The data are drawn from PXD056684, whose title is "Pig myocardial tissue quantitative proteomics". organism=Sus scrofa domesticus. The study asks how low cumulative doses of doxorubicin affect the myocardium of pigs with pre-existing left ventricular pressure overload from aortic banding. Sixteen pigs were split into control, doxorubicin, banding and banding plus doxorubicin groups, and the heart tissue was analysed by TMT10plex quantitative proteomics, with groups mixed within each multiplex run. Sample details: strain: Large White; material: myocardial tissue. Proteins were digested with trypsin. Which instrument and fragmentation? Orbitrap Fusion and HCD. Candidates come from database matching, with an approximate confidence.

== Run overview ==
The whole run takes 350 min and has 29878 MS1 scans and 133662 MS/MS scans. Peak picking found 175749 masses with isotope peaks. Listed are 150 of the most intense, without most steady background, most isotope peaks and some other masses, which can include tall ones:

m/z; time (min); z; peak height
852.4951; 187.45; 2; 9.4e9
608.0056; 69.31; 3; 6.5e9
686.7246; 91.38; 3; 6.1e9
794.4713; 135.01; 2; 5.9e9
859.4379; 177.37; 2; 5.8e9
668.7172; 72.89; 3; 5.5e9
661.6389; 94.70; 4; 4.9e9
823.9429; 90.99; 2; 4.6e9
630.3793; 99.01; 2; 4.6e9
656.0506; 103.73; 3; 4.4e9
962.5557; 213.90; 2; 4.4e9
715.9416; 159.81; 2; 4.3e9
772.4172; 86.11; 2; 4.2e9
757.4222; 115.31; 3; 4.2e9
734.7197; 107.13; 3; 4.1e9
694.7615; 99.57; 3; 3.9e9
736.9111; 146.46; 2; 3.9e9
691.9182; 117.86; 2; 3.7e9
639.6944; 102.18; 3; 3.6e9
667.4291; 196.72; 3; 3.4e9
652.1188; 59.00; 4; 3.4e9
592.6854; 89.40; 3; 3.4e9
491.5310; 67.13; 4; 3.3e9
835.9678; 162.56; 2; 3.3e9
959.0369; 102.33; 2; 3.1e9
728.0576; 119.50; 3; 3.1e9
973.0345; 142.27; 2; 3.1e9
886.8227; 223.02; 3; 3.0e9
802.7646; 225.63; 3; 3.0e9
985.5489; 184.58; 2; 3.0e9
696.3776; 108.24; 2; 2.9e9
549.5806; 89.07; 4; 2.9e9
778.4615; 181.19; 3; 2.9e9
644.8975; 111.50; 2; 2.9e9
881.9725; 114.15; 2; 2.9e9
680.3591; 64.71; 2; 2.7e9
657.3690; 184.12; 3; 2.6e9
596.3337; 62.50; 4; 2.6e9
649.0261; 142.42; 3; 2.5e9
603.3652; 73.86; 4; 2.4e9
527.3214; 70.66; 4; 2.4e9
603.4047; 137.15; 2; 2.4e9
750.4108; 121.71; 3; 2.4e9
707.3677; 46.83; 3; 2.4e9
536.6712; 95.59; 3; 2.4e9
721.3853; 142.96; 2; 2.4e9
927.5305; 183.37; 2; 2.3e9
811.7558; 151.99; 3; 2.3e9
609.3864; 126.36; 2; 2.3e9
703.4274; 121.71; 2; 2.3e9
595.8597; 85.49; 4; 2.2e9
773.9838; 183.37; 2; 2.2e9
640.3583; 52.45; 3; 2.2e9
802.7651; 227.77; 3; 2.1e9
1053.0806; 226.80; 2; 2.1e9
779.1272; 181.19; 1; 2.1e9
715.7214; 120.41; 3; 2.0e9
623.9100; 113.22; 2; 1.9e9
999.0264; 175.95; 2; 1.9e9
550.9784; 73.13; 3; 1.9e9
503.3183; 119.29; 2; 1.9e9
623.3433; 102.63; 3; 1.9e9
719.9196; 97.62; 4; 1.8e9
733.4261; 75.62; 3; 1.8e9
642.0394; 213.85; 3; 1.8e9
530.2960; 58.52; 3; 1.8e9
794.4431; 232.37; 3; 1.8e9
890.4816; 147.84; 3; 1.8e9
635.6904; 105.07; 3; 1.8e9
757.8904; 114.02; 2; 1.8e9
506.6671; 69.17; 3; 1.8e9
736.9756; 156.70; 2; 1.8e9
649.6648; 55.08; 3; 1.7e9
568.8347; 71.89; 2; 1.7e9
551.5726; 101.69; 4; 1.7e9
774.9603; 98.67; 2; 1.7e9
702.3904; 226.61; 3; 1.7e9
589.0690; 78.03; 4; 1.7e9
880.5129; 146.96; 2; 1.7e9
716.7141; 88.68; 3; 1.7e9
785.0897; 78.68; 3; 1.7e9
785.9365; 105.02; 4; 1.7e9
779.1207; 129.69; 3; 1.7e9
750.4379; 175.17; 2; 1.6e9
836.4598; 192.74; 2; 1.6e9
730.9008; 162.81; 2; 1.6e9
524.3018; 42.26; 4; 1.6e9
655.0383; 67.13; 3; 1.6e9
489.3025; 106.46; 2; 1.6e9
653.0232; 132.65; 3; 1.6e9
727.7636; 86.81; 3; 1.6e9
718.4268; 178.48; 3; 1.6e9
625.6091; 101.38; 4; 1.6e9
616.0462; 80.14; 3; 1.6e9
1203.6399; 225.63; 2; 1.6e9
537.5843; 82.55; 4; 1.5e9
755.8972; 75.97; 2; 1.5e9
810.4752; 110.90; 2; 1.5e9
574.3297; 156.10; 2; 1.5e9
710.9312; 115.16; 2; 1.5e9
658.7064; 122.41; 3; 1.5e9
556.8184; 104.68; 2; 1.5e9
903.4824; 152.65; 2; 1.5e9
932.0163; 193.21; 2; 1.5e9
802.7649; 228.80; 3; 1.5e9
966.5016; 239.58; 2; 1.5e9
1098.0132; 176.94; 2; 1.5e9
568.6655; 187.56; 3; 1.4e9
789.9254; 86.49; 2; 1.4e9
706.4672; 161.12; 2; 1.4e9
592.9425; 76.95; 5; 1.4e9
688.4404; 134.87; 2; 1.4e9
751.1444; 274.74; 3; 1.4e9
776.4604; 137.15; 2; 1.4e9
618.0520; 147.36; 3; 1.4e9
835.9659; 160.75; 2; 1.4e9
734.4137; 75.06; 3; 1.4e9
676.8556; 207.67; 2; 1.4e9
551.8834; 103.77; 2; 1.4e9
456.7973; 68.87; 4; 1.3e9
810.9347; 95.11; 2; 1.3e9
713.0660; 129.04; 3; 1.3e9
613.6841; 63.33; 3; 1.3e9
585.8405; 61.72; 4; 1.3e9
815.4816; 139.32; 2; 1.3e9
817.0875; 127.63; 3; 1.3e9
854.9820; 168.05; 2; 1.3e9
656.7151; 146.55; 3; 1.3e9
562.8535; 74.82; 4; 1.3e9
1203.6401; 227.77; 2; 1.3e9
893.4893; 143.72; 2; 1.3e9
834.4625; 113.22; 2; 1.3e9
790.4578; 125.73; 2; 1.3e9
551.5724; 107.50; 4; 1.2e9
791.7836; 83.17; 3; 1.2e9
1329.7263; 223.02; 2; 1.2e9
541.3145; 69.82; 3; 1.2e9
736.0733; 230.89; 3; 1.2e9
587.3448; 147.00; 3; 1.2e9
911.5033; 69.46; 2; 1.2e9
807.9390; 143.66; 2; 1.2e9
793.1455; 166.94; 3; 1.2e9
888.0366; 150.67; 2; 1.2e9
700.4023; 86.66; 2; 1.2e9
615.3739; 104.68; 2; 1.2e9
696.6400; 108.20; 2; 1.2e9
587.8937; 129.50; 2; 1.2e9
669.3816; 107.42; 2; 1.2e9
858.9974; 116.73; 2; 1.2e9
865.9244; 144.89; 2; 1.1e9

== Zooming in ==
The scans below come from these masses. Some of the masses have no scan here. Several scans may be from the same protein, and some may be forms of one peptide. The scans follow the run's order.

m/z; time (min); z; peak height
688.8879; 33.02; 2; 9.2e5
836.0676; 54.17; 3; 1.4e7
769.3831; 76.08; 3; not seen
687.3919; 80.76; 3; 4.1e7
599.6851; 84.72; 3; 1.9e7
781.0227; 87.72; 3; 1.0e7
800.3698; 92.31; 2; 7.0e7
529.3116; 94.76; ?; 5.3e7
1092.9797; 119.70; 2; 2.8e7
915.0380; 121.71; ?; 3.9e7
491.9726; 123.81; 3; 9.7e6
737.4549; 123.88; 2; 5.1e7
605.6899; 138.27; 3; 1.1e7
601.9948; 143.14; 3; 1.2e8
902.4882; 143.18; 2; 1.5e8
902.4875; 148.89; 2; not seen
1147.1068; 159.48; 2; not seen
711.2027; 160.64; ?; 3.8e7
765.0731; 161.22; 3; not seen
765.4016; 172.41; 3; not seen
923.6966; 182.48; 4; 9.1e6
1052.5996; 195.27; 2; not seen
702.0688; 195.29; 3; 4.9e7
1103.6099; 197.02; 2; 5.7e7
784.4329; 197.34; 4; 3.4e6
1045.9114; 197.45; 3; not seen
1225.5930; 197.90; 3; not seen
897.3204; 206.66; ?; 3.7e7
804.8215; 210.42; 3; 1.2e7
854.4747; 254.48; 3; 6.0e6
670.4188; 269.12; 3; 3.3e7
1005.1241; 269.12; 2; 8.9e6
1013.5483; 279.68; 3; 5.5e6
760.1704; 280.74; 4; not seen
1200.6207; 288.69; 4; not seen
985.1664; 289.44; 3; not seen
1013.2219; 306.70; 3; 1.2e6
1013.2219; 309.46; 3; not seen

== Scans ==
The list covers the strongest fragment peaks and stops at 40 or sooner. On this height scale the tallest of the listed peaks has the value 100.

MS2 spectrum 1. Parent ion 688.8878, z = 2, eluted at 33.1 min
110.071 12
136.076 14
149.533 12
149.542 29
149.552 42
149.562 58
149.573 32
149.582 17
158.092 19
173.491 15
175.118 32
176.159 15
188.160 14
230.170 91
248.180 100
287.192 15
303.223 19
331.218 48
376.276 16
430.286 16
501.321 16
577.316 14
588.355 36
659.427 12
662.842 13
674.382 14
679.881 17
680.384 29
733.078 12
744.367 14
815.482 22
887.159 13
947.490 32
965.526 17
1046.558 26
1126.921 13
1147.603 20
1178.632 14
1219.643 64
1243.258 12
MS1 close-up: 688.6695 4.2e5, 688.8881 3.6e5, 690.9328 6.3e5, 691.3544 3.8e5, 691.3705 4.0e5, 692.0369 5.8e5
Peak assignments:
- tag ion, 230.17
- b1, 331.22
- b4, 588.36
- y1, 175.12
- y10, 947.49
- precursor-H2O 2+ isotope, 680.38
- y11, 1046.56
- b6, 815.48
- a1, 303.22
- y1-NH3, 158.09
- precursor-H2O 2+, 679.88
- b3, 501.32
- b2, 430.29
First choice: [+229.1629]-TVASVQVSSGGR
Probability correct: 99%

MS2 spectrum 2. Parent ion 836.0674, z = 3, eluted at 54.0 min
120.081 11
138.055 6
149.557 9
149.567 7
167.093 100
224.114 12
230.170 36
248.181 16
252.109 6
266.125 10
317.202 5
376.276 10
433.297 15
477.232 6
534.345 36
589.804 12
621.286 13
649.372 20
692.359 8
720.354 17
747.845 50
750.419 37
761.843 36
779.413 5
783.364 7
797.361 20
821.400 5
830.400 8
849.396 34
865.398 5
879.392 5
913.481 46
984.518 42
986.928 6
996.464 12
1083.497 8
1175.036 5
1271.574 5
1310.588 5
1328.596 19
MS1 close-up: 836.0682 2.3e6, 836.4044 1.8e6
Peak assignments:
- y6, 913.48
- y7, 984.52
- y5, 750.42
- tag ion, 230.17
- y3, 534.35
- b12 2+, 761.84
- b6, 849.40
- b13 2+, 797.36
- y4, 649.37
- b11, 1328.60
- b5, 720.35
- y2, 433.30
- b4, 621.29
- y8 2+, 589.80
- b7, 996.46
- int(GH[+57.0215]-CO), 224.11
- F immonium, 120.08
- y1, 376.28
- int(H[+57.0215]A), 266.13
- a5, 692.36
- precursor-NH3 3+, 830.40
- b8, 1083.50
- int(GH[+57.0215]), 252.11
- b16 2+, 986.93
- b2, 477.23
- b1, 317.20
- b10, 1271.57
- b11-H2O, 1310.59
- a6, 821.40
First choice: [+229.1629]-SC[+57.0215]SGVEFSTSGH[+57.0215]AYTDTGK[+229.1629]
Probability correct: 90%

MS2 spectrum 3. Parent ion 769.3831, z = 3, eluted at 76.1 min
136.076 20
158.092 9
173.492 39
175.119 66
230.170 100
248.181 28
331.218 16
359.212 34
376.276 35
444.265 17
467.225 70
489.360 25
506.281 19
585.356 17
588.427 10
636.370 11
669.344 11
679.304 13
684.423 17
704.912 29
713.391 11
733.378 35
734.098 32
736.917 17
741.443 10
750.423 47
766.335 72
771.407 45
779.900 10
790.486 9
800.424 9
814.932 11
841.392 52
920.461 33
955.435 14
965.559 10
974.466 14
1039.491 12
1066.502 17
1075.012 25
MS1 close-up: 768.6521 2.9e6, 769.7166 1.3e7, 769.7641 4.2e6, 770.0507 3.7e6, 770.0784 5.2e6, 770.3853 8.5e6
Peak assignments:
- tag ion, 230.17
- y6, 766.34
- y3, 467.23
- y1, 175.12
- b5, 841.39
- y10 2+, 733.38
- b1, 359.21
- b12 2+, 920.46
- Y immonium, 136.08
- b2, 506.28
- a1, 331.22
- y14 2+, 974.47
- b6, 955.44
- y5, 679.30
- b3, 669.34
- b8 2+, 713.39
- y1-NH3, 158.09
First choice: [+229.1629]-EFYGDNIK[+229.1629]DSPDYER
Probability correct: 99%

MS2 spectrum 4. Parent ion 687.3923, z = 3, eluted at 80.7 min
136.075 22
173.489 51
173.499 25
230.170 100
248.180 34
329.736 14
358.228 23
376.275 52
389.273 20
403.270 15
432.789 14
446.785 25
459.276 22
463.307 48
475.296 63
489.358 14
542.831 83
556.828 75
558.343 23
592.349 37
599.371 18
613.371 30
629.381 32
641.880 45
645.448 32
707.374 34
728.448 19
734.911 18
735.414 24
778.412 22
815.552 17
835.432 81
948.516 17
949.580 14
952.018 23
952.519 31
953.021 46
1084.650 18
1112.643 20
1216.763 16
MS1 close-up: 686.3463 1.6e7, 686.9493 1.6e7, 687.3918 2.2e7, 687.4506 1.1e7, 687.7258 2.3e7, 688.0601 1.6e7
Peak assignments:
- tag ion, 230.17
- y6, 835.43
- b6 2+, 556.83
- b5 2+, 475.30
- y1, 376.28
- y2, 463.31
- b8 2+, 641.88
- y3, 592.35
- y4, 707.37
- b7 2+, 613.37
- b4 2+, 446.79
- b10 2+ isotope, 735.41
- y5, 778.41
- Y immonium, 136.08
- b6, 1112.64
- b10 2+, 734.91
- a6, 1084.65
- y7, 948.52
- b3 2+, 403.27
- b5, 949.58
- b2 2+, 329.74
First choice: [+229.1629]-K[+229.1629]AFSGYLGADESK[+229.1629]
Probability correct: 99%

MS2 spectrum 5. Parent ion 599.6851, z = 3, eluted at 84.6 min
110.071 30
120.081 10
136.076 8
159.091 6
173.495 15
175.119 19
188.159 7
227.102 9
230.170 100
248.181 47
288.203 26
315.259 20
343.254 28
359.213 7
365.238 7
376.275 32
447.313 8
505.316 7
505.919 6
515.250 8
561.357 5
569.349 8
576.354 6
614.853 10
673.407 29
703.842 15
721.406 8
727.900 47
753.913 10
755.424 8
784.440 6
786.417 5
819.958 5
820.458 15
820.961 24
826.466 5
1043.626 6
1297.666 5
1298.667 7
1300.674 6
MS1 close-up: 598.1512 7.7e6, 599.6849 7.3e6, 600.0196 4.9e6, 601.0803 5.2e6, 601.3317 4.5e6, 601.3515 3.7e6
Peak assignments:
- tag ion, 230.17
- y11 2+, 727.90
- y1, 376.28
- y4, 673.41
- b1, 343.25
- a1, 315.26
- y9 2+, 614.85
- b3, 569.35
- b4, 755.42
- y2, 505.32
- W immonium, 159.09
- y3, 576.35
- b5, 826.47
First choice: [+229.1629]-LPEWAAARPAEK[+229.1629]
Probability correct: 99%

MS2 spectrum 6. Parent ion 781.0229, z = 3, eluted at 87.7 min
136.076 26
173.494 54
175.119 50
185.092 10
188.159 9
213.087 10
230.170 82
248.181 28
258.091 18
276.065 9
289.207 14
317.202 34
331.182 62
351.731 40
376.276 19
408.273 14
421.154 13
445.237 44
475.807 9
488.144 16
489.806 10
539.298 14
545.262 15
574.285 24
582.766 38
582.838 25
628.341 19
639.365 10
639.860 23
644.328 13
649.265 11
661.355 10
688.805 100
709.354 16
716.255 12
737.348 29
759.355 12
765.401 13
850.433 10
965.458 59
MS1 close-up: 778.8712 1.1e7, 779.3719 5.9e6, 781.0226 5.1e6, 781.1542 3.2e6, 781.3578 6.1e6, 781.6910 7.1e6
Peak assignments:
- y11 2+, 688.81
- tag ion, 230.17
- y5 2+, 331.18
- b6, 965.46
- y1, 175.12
- y7 2+, 445.24
- y9 2+, 582.77
- b1, 317.20
- b4, 737.35
- Y immonium, 136.08
- b3, 574.29
- int(PC[+57.0215]), 258.09
- int(DPDC[+57.0215]), 488.14
- a4, 709.35
- y4-NH3, 545.26
- a1, 289.21
- int(PC[+57.0215]Y), 421.15
- y5-NH3, 644.33
- int(PDC[+57.0215]DLD), 716.26
- y6-NH3, 759.36
- int(PC[+57.0215]YID), 649.27
- y5, 661.36
- int(DP), 213.09
- int(DP-CO), 185.09
- b5, 850.43
- int(DC[+57.0215]), 276.07
First choice: [+229.1629]-SPC[+57.0215]YIDPDC[+57.0215]DLDVAC[+57.0215]RR
Probability correct: 99%

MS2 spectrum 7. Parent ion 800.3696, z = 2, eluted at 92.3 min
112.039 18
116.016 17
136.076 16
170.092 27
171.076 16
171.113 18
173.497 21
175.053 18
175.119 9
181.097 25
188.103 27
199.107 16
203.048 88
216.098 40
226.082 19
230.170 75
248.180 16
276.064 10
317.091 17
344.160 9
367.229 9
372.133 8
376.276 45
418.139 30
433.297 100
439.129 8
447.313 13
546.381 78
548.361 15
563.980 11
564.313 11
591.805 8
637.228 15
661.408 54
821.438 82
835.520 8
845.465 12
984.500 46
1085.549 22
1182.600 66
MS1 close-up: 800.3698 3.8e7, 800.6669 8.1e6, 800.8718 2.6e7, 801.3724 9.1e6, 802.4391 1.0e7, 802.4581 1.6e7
Peak assignments:
- y2, 433.30
- b1, 203.05
- y5, 821.44
- y3, 546.38
- tag ion, 230.17
- y8, 1182.60
- y4, 661.41
- y6, 984.50
- y1, 376.28
- int(NT), 216.10
- b3, 418.14
- int(NT-CO), 188.10
- int(TP-H2O), 181.10
- y7, 1085.55
- a1, 175.05
- int(LG), 171.11
- b2, 317.09
- Y immonium, 136.08
- int(TP), 199.11
- int(PTYC[+57.0215]D), 637.23
- int(C[+57.0215]D), 276.06
- y8 2+, 591.81
- int(YC[+57.0215]D), 439.13
First choice: [+42.0106]-C[+57.0215]NTPTYC[+57.0215]DLGK[+229.1629]
Probability correct: 99%

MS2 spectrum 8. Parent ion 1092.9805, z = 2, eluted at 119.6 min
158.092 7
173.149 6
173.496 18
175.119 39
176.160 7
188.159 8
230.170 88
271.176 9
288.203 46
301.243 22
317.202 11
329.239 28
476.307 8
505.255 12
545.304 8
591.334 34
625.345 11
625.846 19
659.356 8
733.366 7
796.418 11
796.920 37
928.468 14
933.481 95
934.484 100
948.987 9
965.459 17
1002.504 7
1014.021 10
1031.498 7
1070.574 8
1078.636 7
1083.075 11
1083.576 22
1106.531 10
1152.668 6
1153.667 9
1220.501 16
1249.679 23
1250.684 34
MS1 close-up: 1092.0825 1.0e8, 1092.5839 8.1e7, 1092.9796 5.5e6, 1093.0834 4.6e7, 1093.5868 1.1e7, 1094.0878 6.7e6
Against scan 6, the neutral mass is about 156.10 Da lighter. The peaks in common include scan 6's b1, b6 and y1. Moved by the same mass: scan 6's y5 to 505.26 (y4 here).
Peak assignments:
- tag ion, 230.17
- y1, 175.12
- b6, 965.46
- y10, 1220.50
- y4, 505.26
- b1, 317.20
- y1-NH3, 158.09
- y6, 733.37
First choice: [+229.1629]-SPC[+57.0215]YIDPDC[+57.0215]DLDVAC[+57.0215]R
Probability correct: 90%

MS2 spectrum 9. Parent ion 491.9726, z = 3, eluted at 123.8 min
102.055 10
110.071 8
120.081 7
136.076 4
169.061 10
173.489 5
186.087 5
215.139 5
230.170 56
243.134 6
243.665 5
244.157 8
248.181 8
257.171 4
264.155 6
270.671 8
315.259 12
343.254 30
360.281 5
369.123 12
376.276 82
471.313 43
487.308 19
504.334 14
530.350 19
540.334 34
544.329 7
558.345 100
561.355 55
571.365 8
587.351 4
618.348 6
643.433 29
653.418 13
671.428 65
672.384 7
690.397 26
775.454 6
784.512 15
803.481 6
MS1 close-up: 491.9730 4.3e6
Peak assignments:
- b3, 558.35
- y1, 376.28
- b4, 671.43
- tag ion, 230.17
- y3, 561.36
- b2, 471.31
- b3-H2O, 540.33
- b1, 343.25
- a4, 643.43
- y4, 690.40
- a3, 530.35
- y2-NH3, 487.31
- b5, 784.51
- y2, 504.33
- b4-H2O, 653.42
- a1, 315.26
- E immonium, 102.06
- y2-NH3 2+, 244.16
- y4-H2O, 672.38
- y3-NH3, 544.33
- int(LE), 243.13
- y5, 803.48
- int(GQ), 186.09
- int(LE-CO), 215.14
First choice: [+229.1629]-IQSLLEGQK[+229.1629]
Probability correct: 99%

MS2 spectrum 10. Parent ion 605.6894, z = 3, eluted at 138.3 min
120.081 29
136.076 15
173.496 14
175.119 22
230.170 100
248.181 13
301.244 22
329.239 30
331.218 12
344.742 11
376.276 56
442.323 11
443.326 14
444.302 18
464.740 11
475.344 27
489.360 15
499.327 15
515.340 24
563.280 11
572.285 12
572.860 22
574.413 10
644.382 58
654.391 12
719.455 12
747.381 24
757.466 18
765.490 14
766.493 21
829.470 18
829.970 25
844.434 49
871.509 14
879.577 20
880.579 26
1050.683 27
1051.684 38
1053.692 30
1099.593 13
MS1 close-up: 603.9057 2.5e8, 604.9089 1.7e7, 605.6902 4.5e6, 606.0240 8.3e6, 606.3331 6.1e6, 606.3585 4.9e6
Peak assignments:
- tag ion, 230.17
- F immonium, 120.08
- y1, 175.12
- b6 2+, 572.86
- Y immonium, 136.08
- b5 2+, 499.33
- y9, 1099.59
- b7 2+, 654.39
- a1, 331.22
First choice: [+229.1629]-EK[+229.1629]PLAFYVFSR
Probability correct: 90%
Probably mixed in: [+229.1629]-TLAELNTPGELC[+57.0215]IR [z=3] - b2 444.30, b3 515.34, b4 644.38, y6 747.38, b5 757.47, y7 844.43, b6 871.51

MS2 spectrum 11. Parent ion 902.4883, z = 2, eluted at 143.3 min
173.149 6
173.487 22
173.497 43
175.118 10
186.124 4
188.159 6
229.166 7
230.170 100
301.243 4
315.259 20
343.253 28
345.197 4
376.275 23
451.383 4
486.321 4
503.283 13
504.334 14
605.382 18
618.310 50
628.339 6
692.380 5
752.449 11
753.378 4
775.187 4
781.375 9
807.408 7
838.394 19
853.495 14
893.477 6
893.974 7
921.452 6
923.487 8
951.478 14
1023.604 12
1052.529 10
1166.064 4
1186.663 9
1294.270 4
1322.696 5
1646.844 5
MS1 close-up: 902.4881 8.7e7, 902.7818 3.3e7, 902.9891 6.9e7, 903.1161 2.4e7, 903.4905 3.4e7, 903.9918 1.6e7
Peak assignments:
- tag ion, 230.17
- b3, 618.31
- b1, 343.25
- y1, 376.28
- a1, 315.26
- b5, 838.39
- y3, 605.38
- y5, 853.50
- b6, 951.48
- y2, 504.33
- b2, 503.28
- y7, 1023.60
- y4, 752.45
- b7, 1052.53
- y8, 1186.66
- b4, 781.38
- a6, 923.49
- precursor-NH3 2+, 893.97
- precursor-H2O 2+, 893.48
- a4, 753.38
- y2-H2O, 486.32
First choice: [+229.1629]-IC[+57.0215]DYGLTFTQK[+229.1629]
Probability correct: 99%

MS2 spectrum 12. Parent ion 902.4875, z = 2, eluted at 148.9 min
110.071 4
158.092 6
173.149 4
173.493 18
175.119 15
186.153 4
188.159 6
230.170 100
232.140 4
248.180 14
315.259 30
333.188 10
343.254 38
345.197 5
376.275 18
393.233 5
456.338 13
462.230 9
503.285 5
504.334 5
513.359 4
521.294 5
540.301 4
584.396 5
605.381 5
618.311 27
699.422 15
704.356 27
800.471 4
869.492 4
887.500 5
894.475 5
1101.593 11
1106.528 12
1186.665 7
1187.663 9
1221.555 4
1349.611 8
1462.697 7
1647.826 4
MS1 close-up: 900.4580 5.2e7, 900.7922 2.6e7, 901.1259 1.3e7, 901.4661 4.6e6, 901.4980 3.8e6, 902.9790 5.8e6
The same precursor as scan 11, but 6 min later. Shared peaks include scan 11's b1, b2, b3, y1, y2, y3 and y8.
Peak assignments:
- tag ion, 230.17
- b1, 343.25
- a1, 315.26
- b3, 618.31
- y1, 376.28
- y8 isotope, 1187.66
- y8, 1186.67
- b2, 503.29
- y2, 504.33
- y3, 605.38
First choice: [+229.1629]-IC[+57.0215]DYGLTFTQK[+229.1629]
Probability correct: 99%
Probably mixed in: [+229.1629]-ILGADTSVDLEETGR [z=2] - y1 175.12, y2 232.14, y3 333.19, b2 456.34, y4 462.23, b3 513.36, b4 584.40, b5 699.42, y6 704.36, b6 800.47, b7 887.50, b9 1101.59, y10 1106.53, y11 1221.56, y13 1349.61, y14 1462.70

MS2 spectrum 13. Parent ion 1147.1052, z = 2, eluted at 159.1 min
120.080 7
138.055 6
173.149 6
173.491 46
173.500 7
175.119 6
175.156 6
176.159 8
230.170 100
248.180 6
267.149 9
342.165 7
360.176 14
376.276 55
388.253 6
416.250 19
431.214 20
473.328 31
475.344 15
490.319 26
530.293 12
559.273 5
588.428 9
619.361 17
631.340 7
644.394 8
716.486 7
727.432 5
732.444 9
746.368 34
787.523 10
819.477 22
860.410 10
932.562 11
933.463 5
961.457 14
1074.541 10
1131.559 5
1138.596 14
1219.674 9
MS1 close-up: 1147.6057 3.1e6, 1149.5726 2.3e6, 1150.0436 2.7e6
Peak assignments:
- tag ion, 230.17
- y1, 376.28
- b4, 746.37
- y2, 490.32
- y5, 819.48
- int(TEIS), 431.21
- b1, 416.25
- y3, 619.36
- b6, 961.46
- precursor-NH3 2+, 1138.60
- b2, 530.29
- y6, 932.56
- b5, 860.41
- b7, 1074.54
- y9, 1219.67
- y4, 732.44
- b3, 631.34
- a1, 388.25
- b8, 1131.56
- a6, 933.46
First choice: [+229.1629]-WNTDNTLGTEISLENK[+229.1629]
Probability correct: 99%

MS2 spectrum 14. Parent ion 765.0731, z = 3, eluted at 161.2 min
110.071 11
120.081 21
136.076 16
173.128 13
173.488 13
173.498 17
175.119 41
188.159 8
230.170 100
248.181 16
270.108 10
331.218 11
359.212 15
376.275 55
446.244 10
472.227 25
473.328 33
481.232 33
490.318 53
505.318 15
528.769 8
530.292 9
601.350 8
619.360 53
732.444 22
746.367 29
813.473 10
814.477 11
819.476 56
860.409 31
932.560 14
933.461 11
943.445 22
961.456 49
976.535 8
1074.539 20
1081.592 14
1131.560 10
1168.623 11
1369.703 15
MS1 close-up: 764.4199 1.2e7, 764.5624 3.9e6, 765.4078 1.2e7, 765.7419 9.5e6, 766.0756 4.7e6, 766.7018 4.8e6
The same neutral mass as scan 13, in a different charge state, but 2 min later. Recurring here: that scan's b7, b8, y1, y2, y3, y4, y5 and y6.
Peak assignments:
- tag ion, 230.17
- y5, 819.48
- y1, 376.28
- y3, 619.36
- y2, 490.32
- b6, 961.46
- b5, 860.41
- b4, 746.37
- y4, 732.44
- b6-H2O, 943.45
- b7, 1074.54
- y6, 932.56
- a6, 933.46
- b8, 1131.56
- b2, 530.29
- y3-H2O, 601.35
First choice: [+229.1629]-WNTDNTLGTEISLENK[+229.1629]
Probability correct: 99%

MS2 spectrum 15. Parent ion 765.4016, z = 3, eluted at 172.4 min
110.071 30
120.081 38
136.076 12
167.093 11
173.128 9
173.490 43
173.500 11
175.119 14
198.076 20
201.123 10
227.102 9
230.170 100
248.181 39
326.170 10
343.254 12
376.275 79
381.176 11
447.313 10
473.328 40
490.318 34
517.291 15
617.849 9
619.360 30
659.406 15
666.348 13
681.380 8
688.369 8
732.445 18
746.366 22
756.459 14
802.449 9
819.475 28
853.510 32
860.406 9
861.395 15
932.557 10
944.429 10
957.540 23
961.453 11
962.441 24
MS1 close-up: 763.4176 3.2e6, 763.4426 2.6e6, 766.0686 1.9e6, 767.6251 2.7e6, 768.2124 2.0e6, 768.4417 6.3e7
Compared with scan 14, the neutral mass is about 0.99 Da heavier. Shared peaks include that scan's b4, y1, y2, y3, y4, y5 and y6. Moved by the same mass: scan 14's b5 to 861.40, b6 to 962.44.
Peak assignments:
- tag ion, 230.17
- y1, 376.28
- y2, 490.32
- y3, 619.36
- y5, 819.48
- b6, 962.44
- b4, 746.37
- y4, 732.45
- b5, 861.40
- y6, 932.56
- b6-H2O, 944.43
- y5-NH3, 802.45
First choice: [+229.1629]-WNTDN[+0.9840]TLGTEISLENK[+229.1629]
Probability correct: 95%

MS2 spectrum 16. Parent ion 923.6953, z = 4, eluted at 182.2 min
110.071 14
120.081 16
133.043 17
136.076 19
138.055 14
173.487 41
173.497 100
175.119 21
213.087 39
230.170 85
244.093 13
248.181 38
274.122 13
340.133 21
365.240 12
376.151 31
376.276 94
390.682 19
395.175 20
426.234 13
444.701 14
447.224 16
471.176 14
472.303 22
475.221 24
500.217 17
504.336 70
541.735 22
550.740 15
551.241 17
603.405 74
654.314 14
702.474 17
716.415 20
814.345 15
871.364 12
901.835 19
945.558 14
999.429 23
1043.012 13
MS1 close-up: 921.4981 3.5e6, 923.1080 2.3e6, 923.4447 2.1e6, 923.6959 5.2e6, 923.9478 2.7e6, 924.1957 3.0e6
Peak assignments:
- y1, 376.28
- tag ion, 230.17
- y3, 603.41
- y2, 504.34
- int(PDY), 376.15
- int(PDYV), 475.22
- b6, 999.43
- Y immonium, 136.08
- C(cam) immonium, 133.04
- y4, 702.47
- int(LC[+57.0215]EP), 500.22
- b4, 814.35
- b3, 654.31
- y6, 945.56
- int(PSLQ), 426.23
- b5, 871.36
- a1, 365.24
First choice: [+229.1629]-YM[+15.9949]NC[+57.0215]GQTC[+57.0215]IAPDYVLC[+57.0215]EPSLQDQVVQK[+229.1629] at M+1
Probability correct: 85%

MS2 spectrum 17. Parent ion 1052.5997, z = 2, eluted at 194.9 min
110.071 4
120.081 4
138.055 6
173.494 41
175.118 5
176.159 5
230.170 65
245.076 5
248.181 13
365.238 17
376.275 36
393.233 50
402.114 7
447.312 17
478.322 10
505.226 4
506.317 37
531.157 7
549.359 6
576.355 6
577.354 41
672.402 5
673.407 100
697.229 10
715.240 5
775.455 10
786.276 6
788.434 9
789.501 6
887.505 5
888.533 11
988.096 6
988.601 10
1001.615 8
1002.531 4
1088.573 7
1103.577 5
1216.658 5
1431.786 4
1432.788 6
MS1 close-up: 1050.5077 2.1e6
Peak assignments:
- y4, 673.41
- tag ion, 230.17
- b1, 393.23
- b3, 577.35
- b2, 506.32
- y1, 376.28
- a1, 365.24
- y2, 447.31
- b6, 888.53
- b5, 775.46
- a2, 478.32
- y5, 788.43
- b7, 1001.62
- y3, 576.36
- a3, 549.36
- b11 isotope, 1432.79
- y9, 1216.66
- y6, 887.51
- y8, 1103.58
- b11, 1431.79
- y7, 1002.53
First choice: [+229.1629]-YIAPTILTDVDPEAK[+229.1629]
Probability correct: 99%

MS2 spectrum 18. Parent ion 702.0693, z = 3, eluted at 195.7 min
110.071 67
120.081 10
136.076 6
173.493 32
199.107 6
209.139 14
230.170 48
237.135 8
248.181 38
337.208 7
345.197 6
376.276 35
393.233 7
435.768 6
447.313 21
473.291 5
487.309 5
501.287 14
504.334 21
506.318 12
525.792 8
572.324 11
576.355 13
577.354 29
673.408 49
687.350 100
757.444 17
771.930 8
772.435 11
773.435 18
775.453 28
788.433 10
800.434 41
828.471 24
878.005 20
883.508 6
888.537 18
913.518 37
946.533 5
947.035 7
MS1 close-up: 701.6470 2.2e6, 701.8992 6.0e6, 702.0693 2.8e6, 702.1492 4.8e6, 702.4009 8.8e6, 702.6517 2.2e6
The same neutral mass as scan 17, at another charge. The peaks in common include that scan's b3, b5, b6, y1, y2, y3, y4 and y5.
Peak assignments:
- y4, 673.41
- tag ion, 230.17
- y1, 376.28
- b3, 577.35
- b5, 775.45
- y2, 447.31
- b6, 888.54
- b5-H2O, 757.44
- y3, 576.36
- b2, 506.32
- y5, 788.43
- y4 2+, 337.21
- b1, 393.23
- Y immonium, 136.08
First choice: [+229.1629]-YIAPTILTDVDPEAK[+229.1629]
Probability correct: 99%

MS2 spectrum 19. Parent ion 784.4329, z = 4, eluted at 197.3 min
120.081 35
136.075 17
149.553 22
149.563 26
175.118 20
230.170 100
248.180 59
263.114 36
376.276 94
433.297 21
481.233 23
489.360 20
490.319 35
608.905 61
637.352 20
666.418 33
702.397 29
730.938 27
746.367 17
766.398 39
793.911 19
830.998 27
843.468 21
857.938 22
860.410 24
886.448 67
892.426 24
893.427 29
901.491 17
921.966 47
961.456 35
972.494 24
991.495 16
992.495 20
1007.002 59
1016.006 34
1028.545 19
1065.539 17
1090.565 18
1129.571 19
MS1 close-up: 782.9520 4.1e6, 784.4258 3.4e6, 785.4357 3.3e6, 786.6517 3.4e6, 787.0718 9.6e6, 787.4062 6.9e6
Relative to scan 14, this peptide measures about 841.51 Da heavier. Recurring here: that scan's b4, b5, b6 and y1.
Peak assignments:
- tag ion, 230.17
- y1, 376.28
- y7 2+, 608.91
- b6, 961.46
- y8 2+, 666.42
- y11 2+, 831.00
- y9 2+, 730.94
- b5, 860.41
- y2, 489.36
- b4, 746.37
First choice: [+229.1629]-WNTDNTLGTEISLEN[+0.9840]K[+229.1629]LAEGLK[+229.1629]
Probability correct: 90%

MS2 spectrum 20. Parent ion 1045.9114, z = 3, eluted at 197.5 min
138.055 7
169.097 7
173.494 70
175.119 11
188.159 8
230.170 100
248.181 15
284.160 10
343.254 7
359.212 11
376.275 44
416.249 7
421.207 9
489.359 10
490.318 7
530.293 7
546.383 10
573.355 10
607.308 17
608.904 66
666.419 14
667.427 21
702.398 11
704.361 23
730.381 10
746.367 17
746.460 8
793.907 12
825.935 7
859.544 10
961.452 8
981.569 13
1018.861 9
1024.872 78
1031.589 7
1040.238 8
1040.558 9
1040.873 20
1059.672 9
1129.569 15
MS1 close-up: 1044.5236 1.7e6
Peak assignments:
- tag ion, 230.17
- y7 2+, 608.90
- y1, 376.28
- b4, 746.37
- y8 2+, 666.42
- y2, 489.36
- y6, 859.54
- y3, 546.38
- y5, 746.46
- b6, 961.45
- b1, 416.25
- b2, 530.29
First choice: [+229.1629]-WNTDNTLGTEISLEN[+0.9840]K[+229.1629]LAEGLK[+229.1629] at M+1
Probability correct: 85%

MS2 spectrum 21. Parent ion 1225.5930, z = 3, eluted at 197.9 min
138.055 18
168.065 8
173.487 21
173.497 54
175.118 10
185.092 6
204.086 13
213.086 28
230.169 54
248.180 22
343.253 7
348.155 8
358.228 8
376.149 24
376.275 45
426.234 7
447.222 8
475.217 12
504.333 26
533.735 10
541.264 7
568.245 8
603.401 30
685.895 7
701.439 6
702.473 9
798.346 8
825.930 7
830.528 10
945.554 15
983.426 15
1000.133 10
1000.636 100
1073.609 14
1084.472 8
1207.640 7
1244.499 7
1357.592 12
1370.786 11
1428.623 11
Peak assignments:
- tag ion, 230.17
- y1, 376.28
- y3, 603.40
- y2, 504.33
- int(PDY), 376.15
- y6, 945.55
- b6, 983.43
- y7, 1073.61
- int(PDYV), 475.22
- b9, 1357.59
- y10, 1370.79
- b10, 1428.62
- y5, 830.53
- y4, 702.47
- b7, 1084.47
- b4, 798.35
- b8, 1244.50
- int(PSLQ), 426.23
- int(PSLQD), 541.26
- y10 2+, 685.90
First choice: [+229.1629]-YMNC[+57.0215]GQTC[+57.0215]IAPDYVLC[+57.0215]EPSLQDQVVQK[+229.1629]
Probability correct: 99%

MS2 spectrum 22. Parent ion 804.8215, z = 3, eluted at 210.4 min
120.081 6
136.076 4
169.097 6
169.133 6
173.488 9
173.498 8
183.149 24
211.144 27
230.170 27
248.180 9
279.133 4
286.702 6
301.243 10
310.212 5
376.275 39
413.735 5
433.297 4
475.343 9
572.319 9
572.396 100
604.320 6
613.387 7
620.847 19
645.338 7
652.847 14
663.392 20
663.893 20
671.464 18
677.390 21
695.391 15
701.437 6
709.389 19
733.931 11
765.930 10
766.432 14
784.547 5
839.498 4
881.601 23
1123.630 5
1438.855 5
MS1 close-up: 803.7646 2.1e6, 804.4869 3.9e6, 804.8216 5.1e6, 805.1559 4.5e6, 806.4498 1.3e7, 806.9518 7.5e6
Peak assignments:
- y3, 572.40
- y1, 376.28
- int(PI), 211.14
- tag ion, 230.17
- int(PI-CO), 183.15
- y6, 881.60
- b10 2+, 709.39
- y4, 671.46
- b11 2+ isotope, 766.43
- b9 2+, 652.85
- b11 2+, 765.93
- a1, 301.24
- y2, 475.34
- y3 2+, 286.70
- F immonium, 120.08
- b8 2+, 604.32
- int(PIV), 310.21
- y5, 784.55
First choice: [+229.1629]-VM[+15.9949]REEIFGPILPIVPVK[+229.1629] at M+1
Probability correct: 98%

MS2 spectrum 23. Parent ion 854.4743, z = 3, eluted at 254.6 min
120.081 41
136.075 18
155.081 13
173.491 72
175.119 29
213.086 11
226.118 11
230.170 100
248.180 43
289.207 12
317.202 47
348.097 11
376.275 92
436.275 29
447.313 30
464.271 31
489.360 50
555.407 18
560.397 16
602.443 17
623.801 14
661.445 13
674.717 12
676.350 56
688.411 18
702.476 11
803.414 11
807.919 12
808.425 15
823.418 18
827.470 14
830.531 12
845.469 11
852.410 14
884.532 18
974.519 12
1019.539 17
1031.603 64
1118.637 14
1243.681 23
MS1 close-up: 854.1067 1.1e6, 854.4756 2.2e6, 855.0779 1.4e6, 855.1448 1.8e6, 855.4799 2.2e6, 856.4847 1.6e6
Peak assignments:
- tag ion, 230.17
- y1, 376.28
- b12 2+ isotope, 808.43
- b8 2+, 623.80
- b12 2+, 807.92
First choice: [+229.1629]-MVQEREEDLLAAIAADLSK[+229.1629] at M+1
Probability correct: 55%

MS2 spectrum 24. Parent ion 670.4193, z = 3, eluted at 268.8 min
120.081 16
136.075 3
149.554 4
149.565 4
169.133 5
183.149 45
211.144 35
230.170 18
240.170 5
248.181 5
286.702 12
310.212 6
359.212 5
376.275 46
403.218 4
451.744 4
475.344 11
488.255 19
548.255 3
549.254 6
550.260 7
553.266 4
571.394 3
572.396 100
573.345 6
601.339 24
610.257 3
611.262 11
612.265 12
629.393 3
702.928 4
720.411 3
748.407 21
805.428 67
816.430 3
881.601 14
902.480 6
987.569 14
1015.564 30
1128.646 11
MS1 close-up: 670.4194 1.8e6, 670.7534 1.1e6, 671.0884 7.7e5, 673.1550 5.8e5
Peak assignments:
- y3, 572.40
- b5, 805.43
- y1, 376.28
- int(PI-CO), 183.15
- int(PI), 211.14
- b7, 1015.56
- b3, 601.34
- b4, 748.41
- b2, 488.26
- tag ion, 230.17
- F immonium, 120.08
- y6, 881.60
- a7, 987.57
- y3 2+, 286.70
- y2, 475.34
- b8, 1128.65
- int(PIV), 310.21
- b6, 902.48
- a3, 573.35
- b1, 359.21
- a4, 720.41
First choice: [+229.1629]-EEIFGPILPIVPVK[+229.1629]
Probability correct: 99%

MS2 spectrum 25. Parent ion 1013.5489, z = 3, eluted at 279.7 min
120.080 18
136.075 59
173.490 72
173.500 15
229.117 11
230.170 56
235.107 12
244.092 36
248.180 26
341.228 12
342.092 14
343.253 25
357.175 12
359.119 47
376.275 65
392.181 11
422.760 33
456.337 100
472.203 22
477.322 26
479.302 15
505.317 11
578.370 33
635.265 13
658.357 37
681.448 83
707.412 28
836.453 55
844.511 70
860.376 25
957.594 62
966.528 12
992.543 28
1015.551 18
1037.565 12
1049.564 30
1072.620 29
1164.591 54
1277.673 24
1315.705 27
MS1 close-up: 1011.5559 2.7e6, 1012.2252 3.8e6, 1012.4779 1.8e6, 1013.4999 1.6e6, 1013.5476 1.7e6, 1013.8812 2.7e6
Peak assignments:
- b2, 456.34
- b4, 681.45
- b5, 844.51
- y1, 376.28
- b6, 957.59
- Y immonium, 136.08
- tag ion, 230.17
- y5, 836.45
- y9, 1164.59
- int(DQD), 359.12
- int(DQ), 244.09
- y3, 578.37
- y8, 1049.56
- b7, 1072.62
- y4, 707.41
- y7, 992.54
- b9, 1315.71
- y2, 477.32
- b1, 343.25
- y10, 1277.67
- int(LDQD), 472.20
- int(YA), 235.11
- int(LDQ), 357.18
- int(LD), 229.12
- int(YLD), 392.18
First choice: [+229.1629]-LLPQYLDQDLYAVIN[+0.9840]GGVEETTK[+229.1629]
Probability correct: 99%

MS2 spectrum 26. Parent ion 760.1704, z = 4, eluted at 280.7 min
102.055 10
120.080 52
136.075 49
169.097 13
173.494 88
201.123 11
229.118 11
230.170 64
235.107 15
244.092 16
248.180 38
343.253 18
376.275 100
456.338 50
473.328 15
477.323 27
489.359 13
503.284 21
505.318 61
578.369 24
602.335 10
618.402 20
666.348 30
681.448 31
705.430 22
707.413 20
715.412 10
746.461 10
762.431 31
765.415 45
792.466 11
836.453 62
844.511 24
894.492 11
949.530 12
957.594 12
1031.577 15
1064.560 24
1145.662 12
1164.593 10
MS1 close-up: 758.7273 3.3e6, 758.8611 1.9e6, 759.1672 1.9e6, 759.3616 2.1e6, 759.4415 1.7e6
Relative to scan 25, this peptide measures about 0.97 Da lighter. Recurring here: scan 25's b4, b5, b6, y1, y2, y3, y4 and y5.
Peak assignments:
- y1, 376.28
- tag ion, 230.17
- y5, 836.45
- b2, 456.34
- Y immonium, 136.08
- b4, 681.45
- y2, 477.32
- y3, 578.37
- b5, 844.51
- y4, 707.41
- b1, 343.25
- b6, 957.59
- E immonium, 102.06
First choice: [+229.1629]-LLPQYLDQDLYAVINGGVEETTK[+229.1629]
Probability correct: 90%

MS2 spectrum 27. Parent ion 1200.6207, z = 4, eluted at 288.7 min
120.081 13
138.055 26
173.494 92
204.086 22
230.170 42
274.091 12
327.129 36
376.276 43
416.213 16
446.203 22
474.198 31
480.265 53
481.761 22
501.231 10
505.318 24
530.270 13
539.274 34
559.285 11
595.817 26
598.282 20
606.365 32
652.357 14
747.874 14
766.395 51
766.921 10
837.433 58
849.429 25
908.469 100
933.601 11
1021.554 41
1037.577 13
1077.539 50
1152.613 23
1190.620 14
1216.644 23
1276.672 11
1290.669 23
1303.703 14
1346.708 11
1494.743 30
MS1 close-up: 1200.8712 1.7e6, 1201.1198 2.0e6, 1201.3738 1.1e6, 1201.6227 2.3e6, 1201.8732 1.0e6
Peak assignments:
- y6, 908.47
- y5, 837.43
- b2, 480.27
- y4, 766.40
- b8, 1077.54
- y1, 376.28
- tag ion, 230.17
- y7, 1021.55
- int(PDN), 327.13
- y3, 606.37
- int(PDNF), 474.20
- y11, 1494.74
- b6, 849.43
- y2, 505.32
- b18 2+, 1216.64
- b17 2+, 1152.61
- int(PGSQLD), 598.28
- y11 2+, 747.87
- b10, 1303.70
- b9, 1190.62
- b15 2+, 1037.58
- F immonium, 120.08
- b20 2+, 1346.71
First choice: [+229.1629]-SYPGSQLDILIDQGK[+229.1629]DDQFLSDGQLLPDNFIAAC[+57.0215]TEK[+229.1629]
Probability correct: 90%

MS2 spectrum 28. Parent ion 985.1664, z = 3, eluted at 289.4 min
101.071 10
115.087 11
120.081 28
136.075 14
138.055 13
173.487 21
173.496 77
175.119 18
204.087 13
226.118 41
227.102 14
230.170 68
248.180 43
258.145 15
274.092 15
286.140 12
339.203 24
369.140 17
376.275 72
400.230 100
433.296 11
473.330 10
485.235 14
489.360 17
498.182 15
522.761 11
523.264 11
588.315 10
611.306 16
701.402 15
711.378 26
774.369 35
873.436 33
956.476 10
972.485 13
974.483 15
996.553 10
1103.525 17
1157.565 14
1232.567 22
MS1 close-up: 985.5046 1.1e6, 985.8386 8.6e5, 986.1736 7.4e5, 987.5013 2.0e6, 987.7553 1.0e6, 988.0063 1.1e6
Peak assignments:
- y3, 400.23
- tag ion, 230.17
- b4, 774.37
- b5, 873.44
- F immonium, 120.08
- y6, 711.38
- int(LPQ), 339.20
- b8, 1232.57
- y1, 175.12
- b7, 1103.53
- b3, 611.31
- b6, 974.48
- Y immonium, 136.08
- y10, 1157.57
- y8, 972.49
- b6-H2O, 956.48
- Q immonium, 101.07
First choice: [+229.1629]-MYSYVTEELPQLINANFPVDPQR
Probability correct: 99%

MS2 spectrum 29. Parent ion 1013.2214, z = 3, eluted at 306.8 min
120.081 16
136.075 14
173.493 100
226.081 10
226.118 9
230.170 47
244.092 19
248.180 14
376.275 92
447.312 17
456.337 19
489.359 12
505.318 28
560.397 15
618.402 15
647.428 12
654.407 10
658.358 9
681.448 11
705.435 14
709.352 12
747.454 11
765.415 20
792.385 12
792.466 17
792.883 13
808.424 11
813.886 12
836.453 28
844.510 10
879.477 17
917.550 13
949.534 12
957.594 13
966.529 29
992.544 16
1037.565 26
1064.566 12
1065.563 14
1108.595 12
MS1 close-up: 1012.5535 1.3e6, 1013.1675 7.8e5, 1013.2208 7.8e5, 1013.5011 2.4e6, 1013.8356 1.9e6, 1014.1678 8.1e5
Same neutral mass as scan 26, at another charge, but 26 min later. Shared peaks include that scan's b2, b4, b5, b6, y1 and y5.
Peak assignments:
- y1, 376.28
- tag ion, 230.17
- y5, 836.45
- b2, 456.34
- y7, 992.54
- Y immonium, 136.08
- b6, 957.59
- b4, 681.45
- b5, 844.51
First choice: [+229.1629]-LLPQYLDQDLYAVINGGVEETTK[+229.1629]
Probability correct: 90%

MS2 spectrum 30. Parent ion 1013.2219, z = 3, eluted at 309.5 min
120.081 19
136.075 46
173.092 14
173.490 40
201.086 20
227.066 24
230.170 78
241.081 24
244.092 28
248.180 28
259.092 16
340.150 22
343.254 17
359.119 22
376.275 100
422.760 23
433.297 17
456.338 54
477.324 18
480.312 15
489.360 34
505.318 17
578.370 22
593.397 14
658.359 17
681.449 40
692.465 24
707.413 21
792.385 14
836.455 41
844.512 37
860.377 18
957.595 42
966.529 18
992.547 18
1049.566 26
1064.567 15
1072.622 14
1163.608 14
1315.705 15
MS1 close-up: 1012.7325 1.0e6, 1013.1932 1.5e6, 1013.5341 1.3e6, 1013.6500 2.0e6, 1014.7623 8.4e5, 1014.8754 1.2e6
Same precursor as scan 29, but 3 min later. Recurring here: scan 29's b2, b4, b5, b6, y1, y5 and y7.
Peak assignments:
- y1, 376.28
- tag ion, 230.17
- b2, 456.34
- Y immonium, 136.08
- b6, 957.60
- y5, 836.46
- b4, 681.45
- b5, 844.51
- int(DQ), 244.09
- y8, 1049.57
- int(EE-H2O), 241.08
- int(DQD), 359.12
- y3, 578.37
- y4, 707.41
- y2, 477.32
- y7, 992.55
- b1, 343.25
- int(EE), 259.09
- b9, 1315.71
- b7, 1072.62
- y9, 1163.61
First choice: [+229.1629]-LLPQYLDQDLYAVINGGVEETTK[+229.1629]
Probability correct: 99%

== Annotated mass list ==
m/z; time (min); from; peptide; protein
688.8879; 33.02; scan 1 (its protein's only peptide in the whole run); [+229.1629]-TVASVQVSSGGR; Pyridine nucleotide-disulfide oxidoreductase domain-containing protein 2 (A0A8D1FEQ8) (rests on one peptide)
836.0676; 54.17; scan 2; [+229.1629]-SC[+57.0215]SGVEFSTSGH[+57.0215]AYTDTGK[+229.1629]; VDAC3
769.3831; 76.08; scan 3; [+229.1629]-EFYGDNIK[+229.1629]DSPDYER; ALDH3A2
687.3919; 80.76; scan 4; [+229.1629]-K[+229.1629]AFSGYLGADESK[+229.1629]; a variant or close relative of ESD
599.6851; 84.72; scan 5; [+229.1629]-LPEWAAARPAEK[+229.1629]; ALDH3A2
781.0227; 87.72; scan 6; [+229.1629]-SPC[+57.0215]YIDPDC[+57.0215]DLDVAC[+57.0215]RR; ALDH3A2
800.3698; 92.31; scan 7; [+42.0106]-C[+57.0215]NTPTYC[+57.0215]DLGK[+229.1629]; VDAC3
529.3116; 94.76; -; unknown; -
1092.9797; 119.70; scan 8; [+229.1629]-SPC[+57.0215]YIDPDC[+57.0215]DLDVAC[+57.0215]R; ALDH3A2
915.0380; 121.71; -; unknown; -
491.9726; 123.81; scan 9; [+229.1629]-IQSLLEGQK[+229.1629]; ALDH3A2
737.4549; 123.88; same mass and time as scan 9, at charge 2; [+229.1629]-IQSLLEGQK[+229.1629]; ALDH3A2
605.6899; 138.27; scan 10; [+229.1629]-EK[+229.1629]PLAFYVFSR; ALDH3A2
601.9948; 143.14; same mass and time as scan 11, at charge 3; [+229.1629]-IC[+57.0215]DYGLTFTQK[+229.1629]; a variant or close relative of VDAC3
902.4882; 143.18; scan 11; [+229.1629]-IC[+57.0215]DYGLTFTQK[+229.1629]; a variant or close relative of VDAC3
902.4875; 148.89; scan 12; [+229.1629]-IC[+57.0215]DYGLTFTQK[+229.1629]; a variant or close relative of VDAC3
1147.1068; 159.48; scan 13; [+229.1629]-WNTDNTLGTEISLENK[+229.1629]; VDAC3
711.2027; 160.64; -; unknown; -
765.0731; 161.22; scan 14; [+229.1629]-WNTDNTLGTEISLENK[+229.1629]; VDAC3
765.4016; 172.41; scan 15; [+229.1629]-WNTDN[+0.9840]TLGTEISLENK[+229.1629]; VDAC3
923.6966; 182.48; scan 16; [+229.1629]-YM[+15.9949]NC[+57.0215]GQTC[+57.0215]IAPDYVLC[+57.0215]EPSLQDQVVQK[+229.1629] at M+1; ALDH3A2
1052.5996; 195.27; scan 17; [+229.1629]-YIAPTILTDVDPEAK[+229.1629]; ALDH3A2
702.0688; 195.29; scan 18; [+229.1629]-YIAPTILTDVDPEAK[+229.1629]; ALDH3A2
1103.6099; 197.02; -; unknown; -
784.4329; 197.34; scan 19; [+229.1629]-WNTDNTLGTEISLEN[+0.9840]K[+229.1629]LAEGLK[+229.1629]; VDAC3
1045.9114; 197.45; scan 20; [+229.1629]-WNTDNTLGTEISLEN[+0.9840]K[+229.1629]LAEGLK[+229.1629] at M+1; VDAC3
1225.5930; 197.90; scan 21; [+229.1629]-YMNC[+57.0215]GQTC[+57.0215]IAPDYVLC[+57.0215]EPSLQDQVVQK[+229.1629]; ALDH3A2
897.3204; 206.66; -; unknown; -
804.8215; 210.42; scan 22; [+229.1629]-VM[+15.9949]REEIFGPILPIVPVK[+229.1629] at M+1; ALDH3A2
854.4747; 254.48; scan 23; [+229.1629]-MVQEREEDLLAAIAADLSK[+229.1629] at M+1 (uncertain); ALDH3A2, if the peptide is right
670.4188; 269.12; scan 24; [+229.1629]-EEIFGPILPIVPVK[+229.1629]; ALDH3A2
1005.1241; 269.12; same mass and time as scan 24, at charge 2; [+229.1629]-EEIFGPILPIVPVK[+229.1629]; ALDH3A2
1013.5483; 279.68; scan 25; [+229.1629]-LLPQYLDQDLYAVIN[+0.9840]GGVEETTK[+229.1629]; ALDH3A2
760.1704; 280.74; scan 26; [+229.1629]-LLPQYLDQDLYAVINGGVEETTK[+229.1629]; ALDH3A2
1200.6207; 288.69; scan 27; [+229.1629]-SYPGSQLDILIDQGK[+229.1629]DDQFLSDGQLLPDNFIAAC[+57.0215]TEK[+229.1629]; ESD
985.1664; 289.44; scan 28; [+229.1629]-MYSYVTEELPQLINANFPVDPQR; ESD
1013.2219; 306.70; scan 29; [+229.1629]-LLPQYLDQDLYAVINGGVEETTK[+229.1629]; ALDH3A2
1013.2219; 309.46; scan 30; [+229.1629]-LLPQYLDQDLYAVINGGVEETTK[+229.1629]; ALDH3A2

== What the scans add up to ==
- Scans 2, 7, 11, 12, 13, 14, 15, 19 and 20: 5 peptides of Non-selective voltage-gated ion channel VDAC3 (VDAC3, Q29380) or of its close relatives.
- Scans 3, 5, 6, 8, 9, 10, 16, 17, 18, 21, 22, 24, 25, 26, 29 and 30: 11 peptides of Aldehyde dehydrogenase family 3 member A2 (ALDH3A2, A0A287BBJ7). These scans cover residues 152-163, 227-249, 289-305, 311-337, 344-358, 368-376, 389-420 and 433-443 of its 578 residues. Scan 23 may belong here too.
- Scans 4, 27 and 28: 3 peptides of S-formylglutathione hydrolase (ESD, Q9GJT2) or of its close relatives.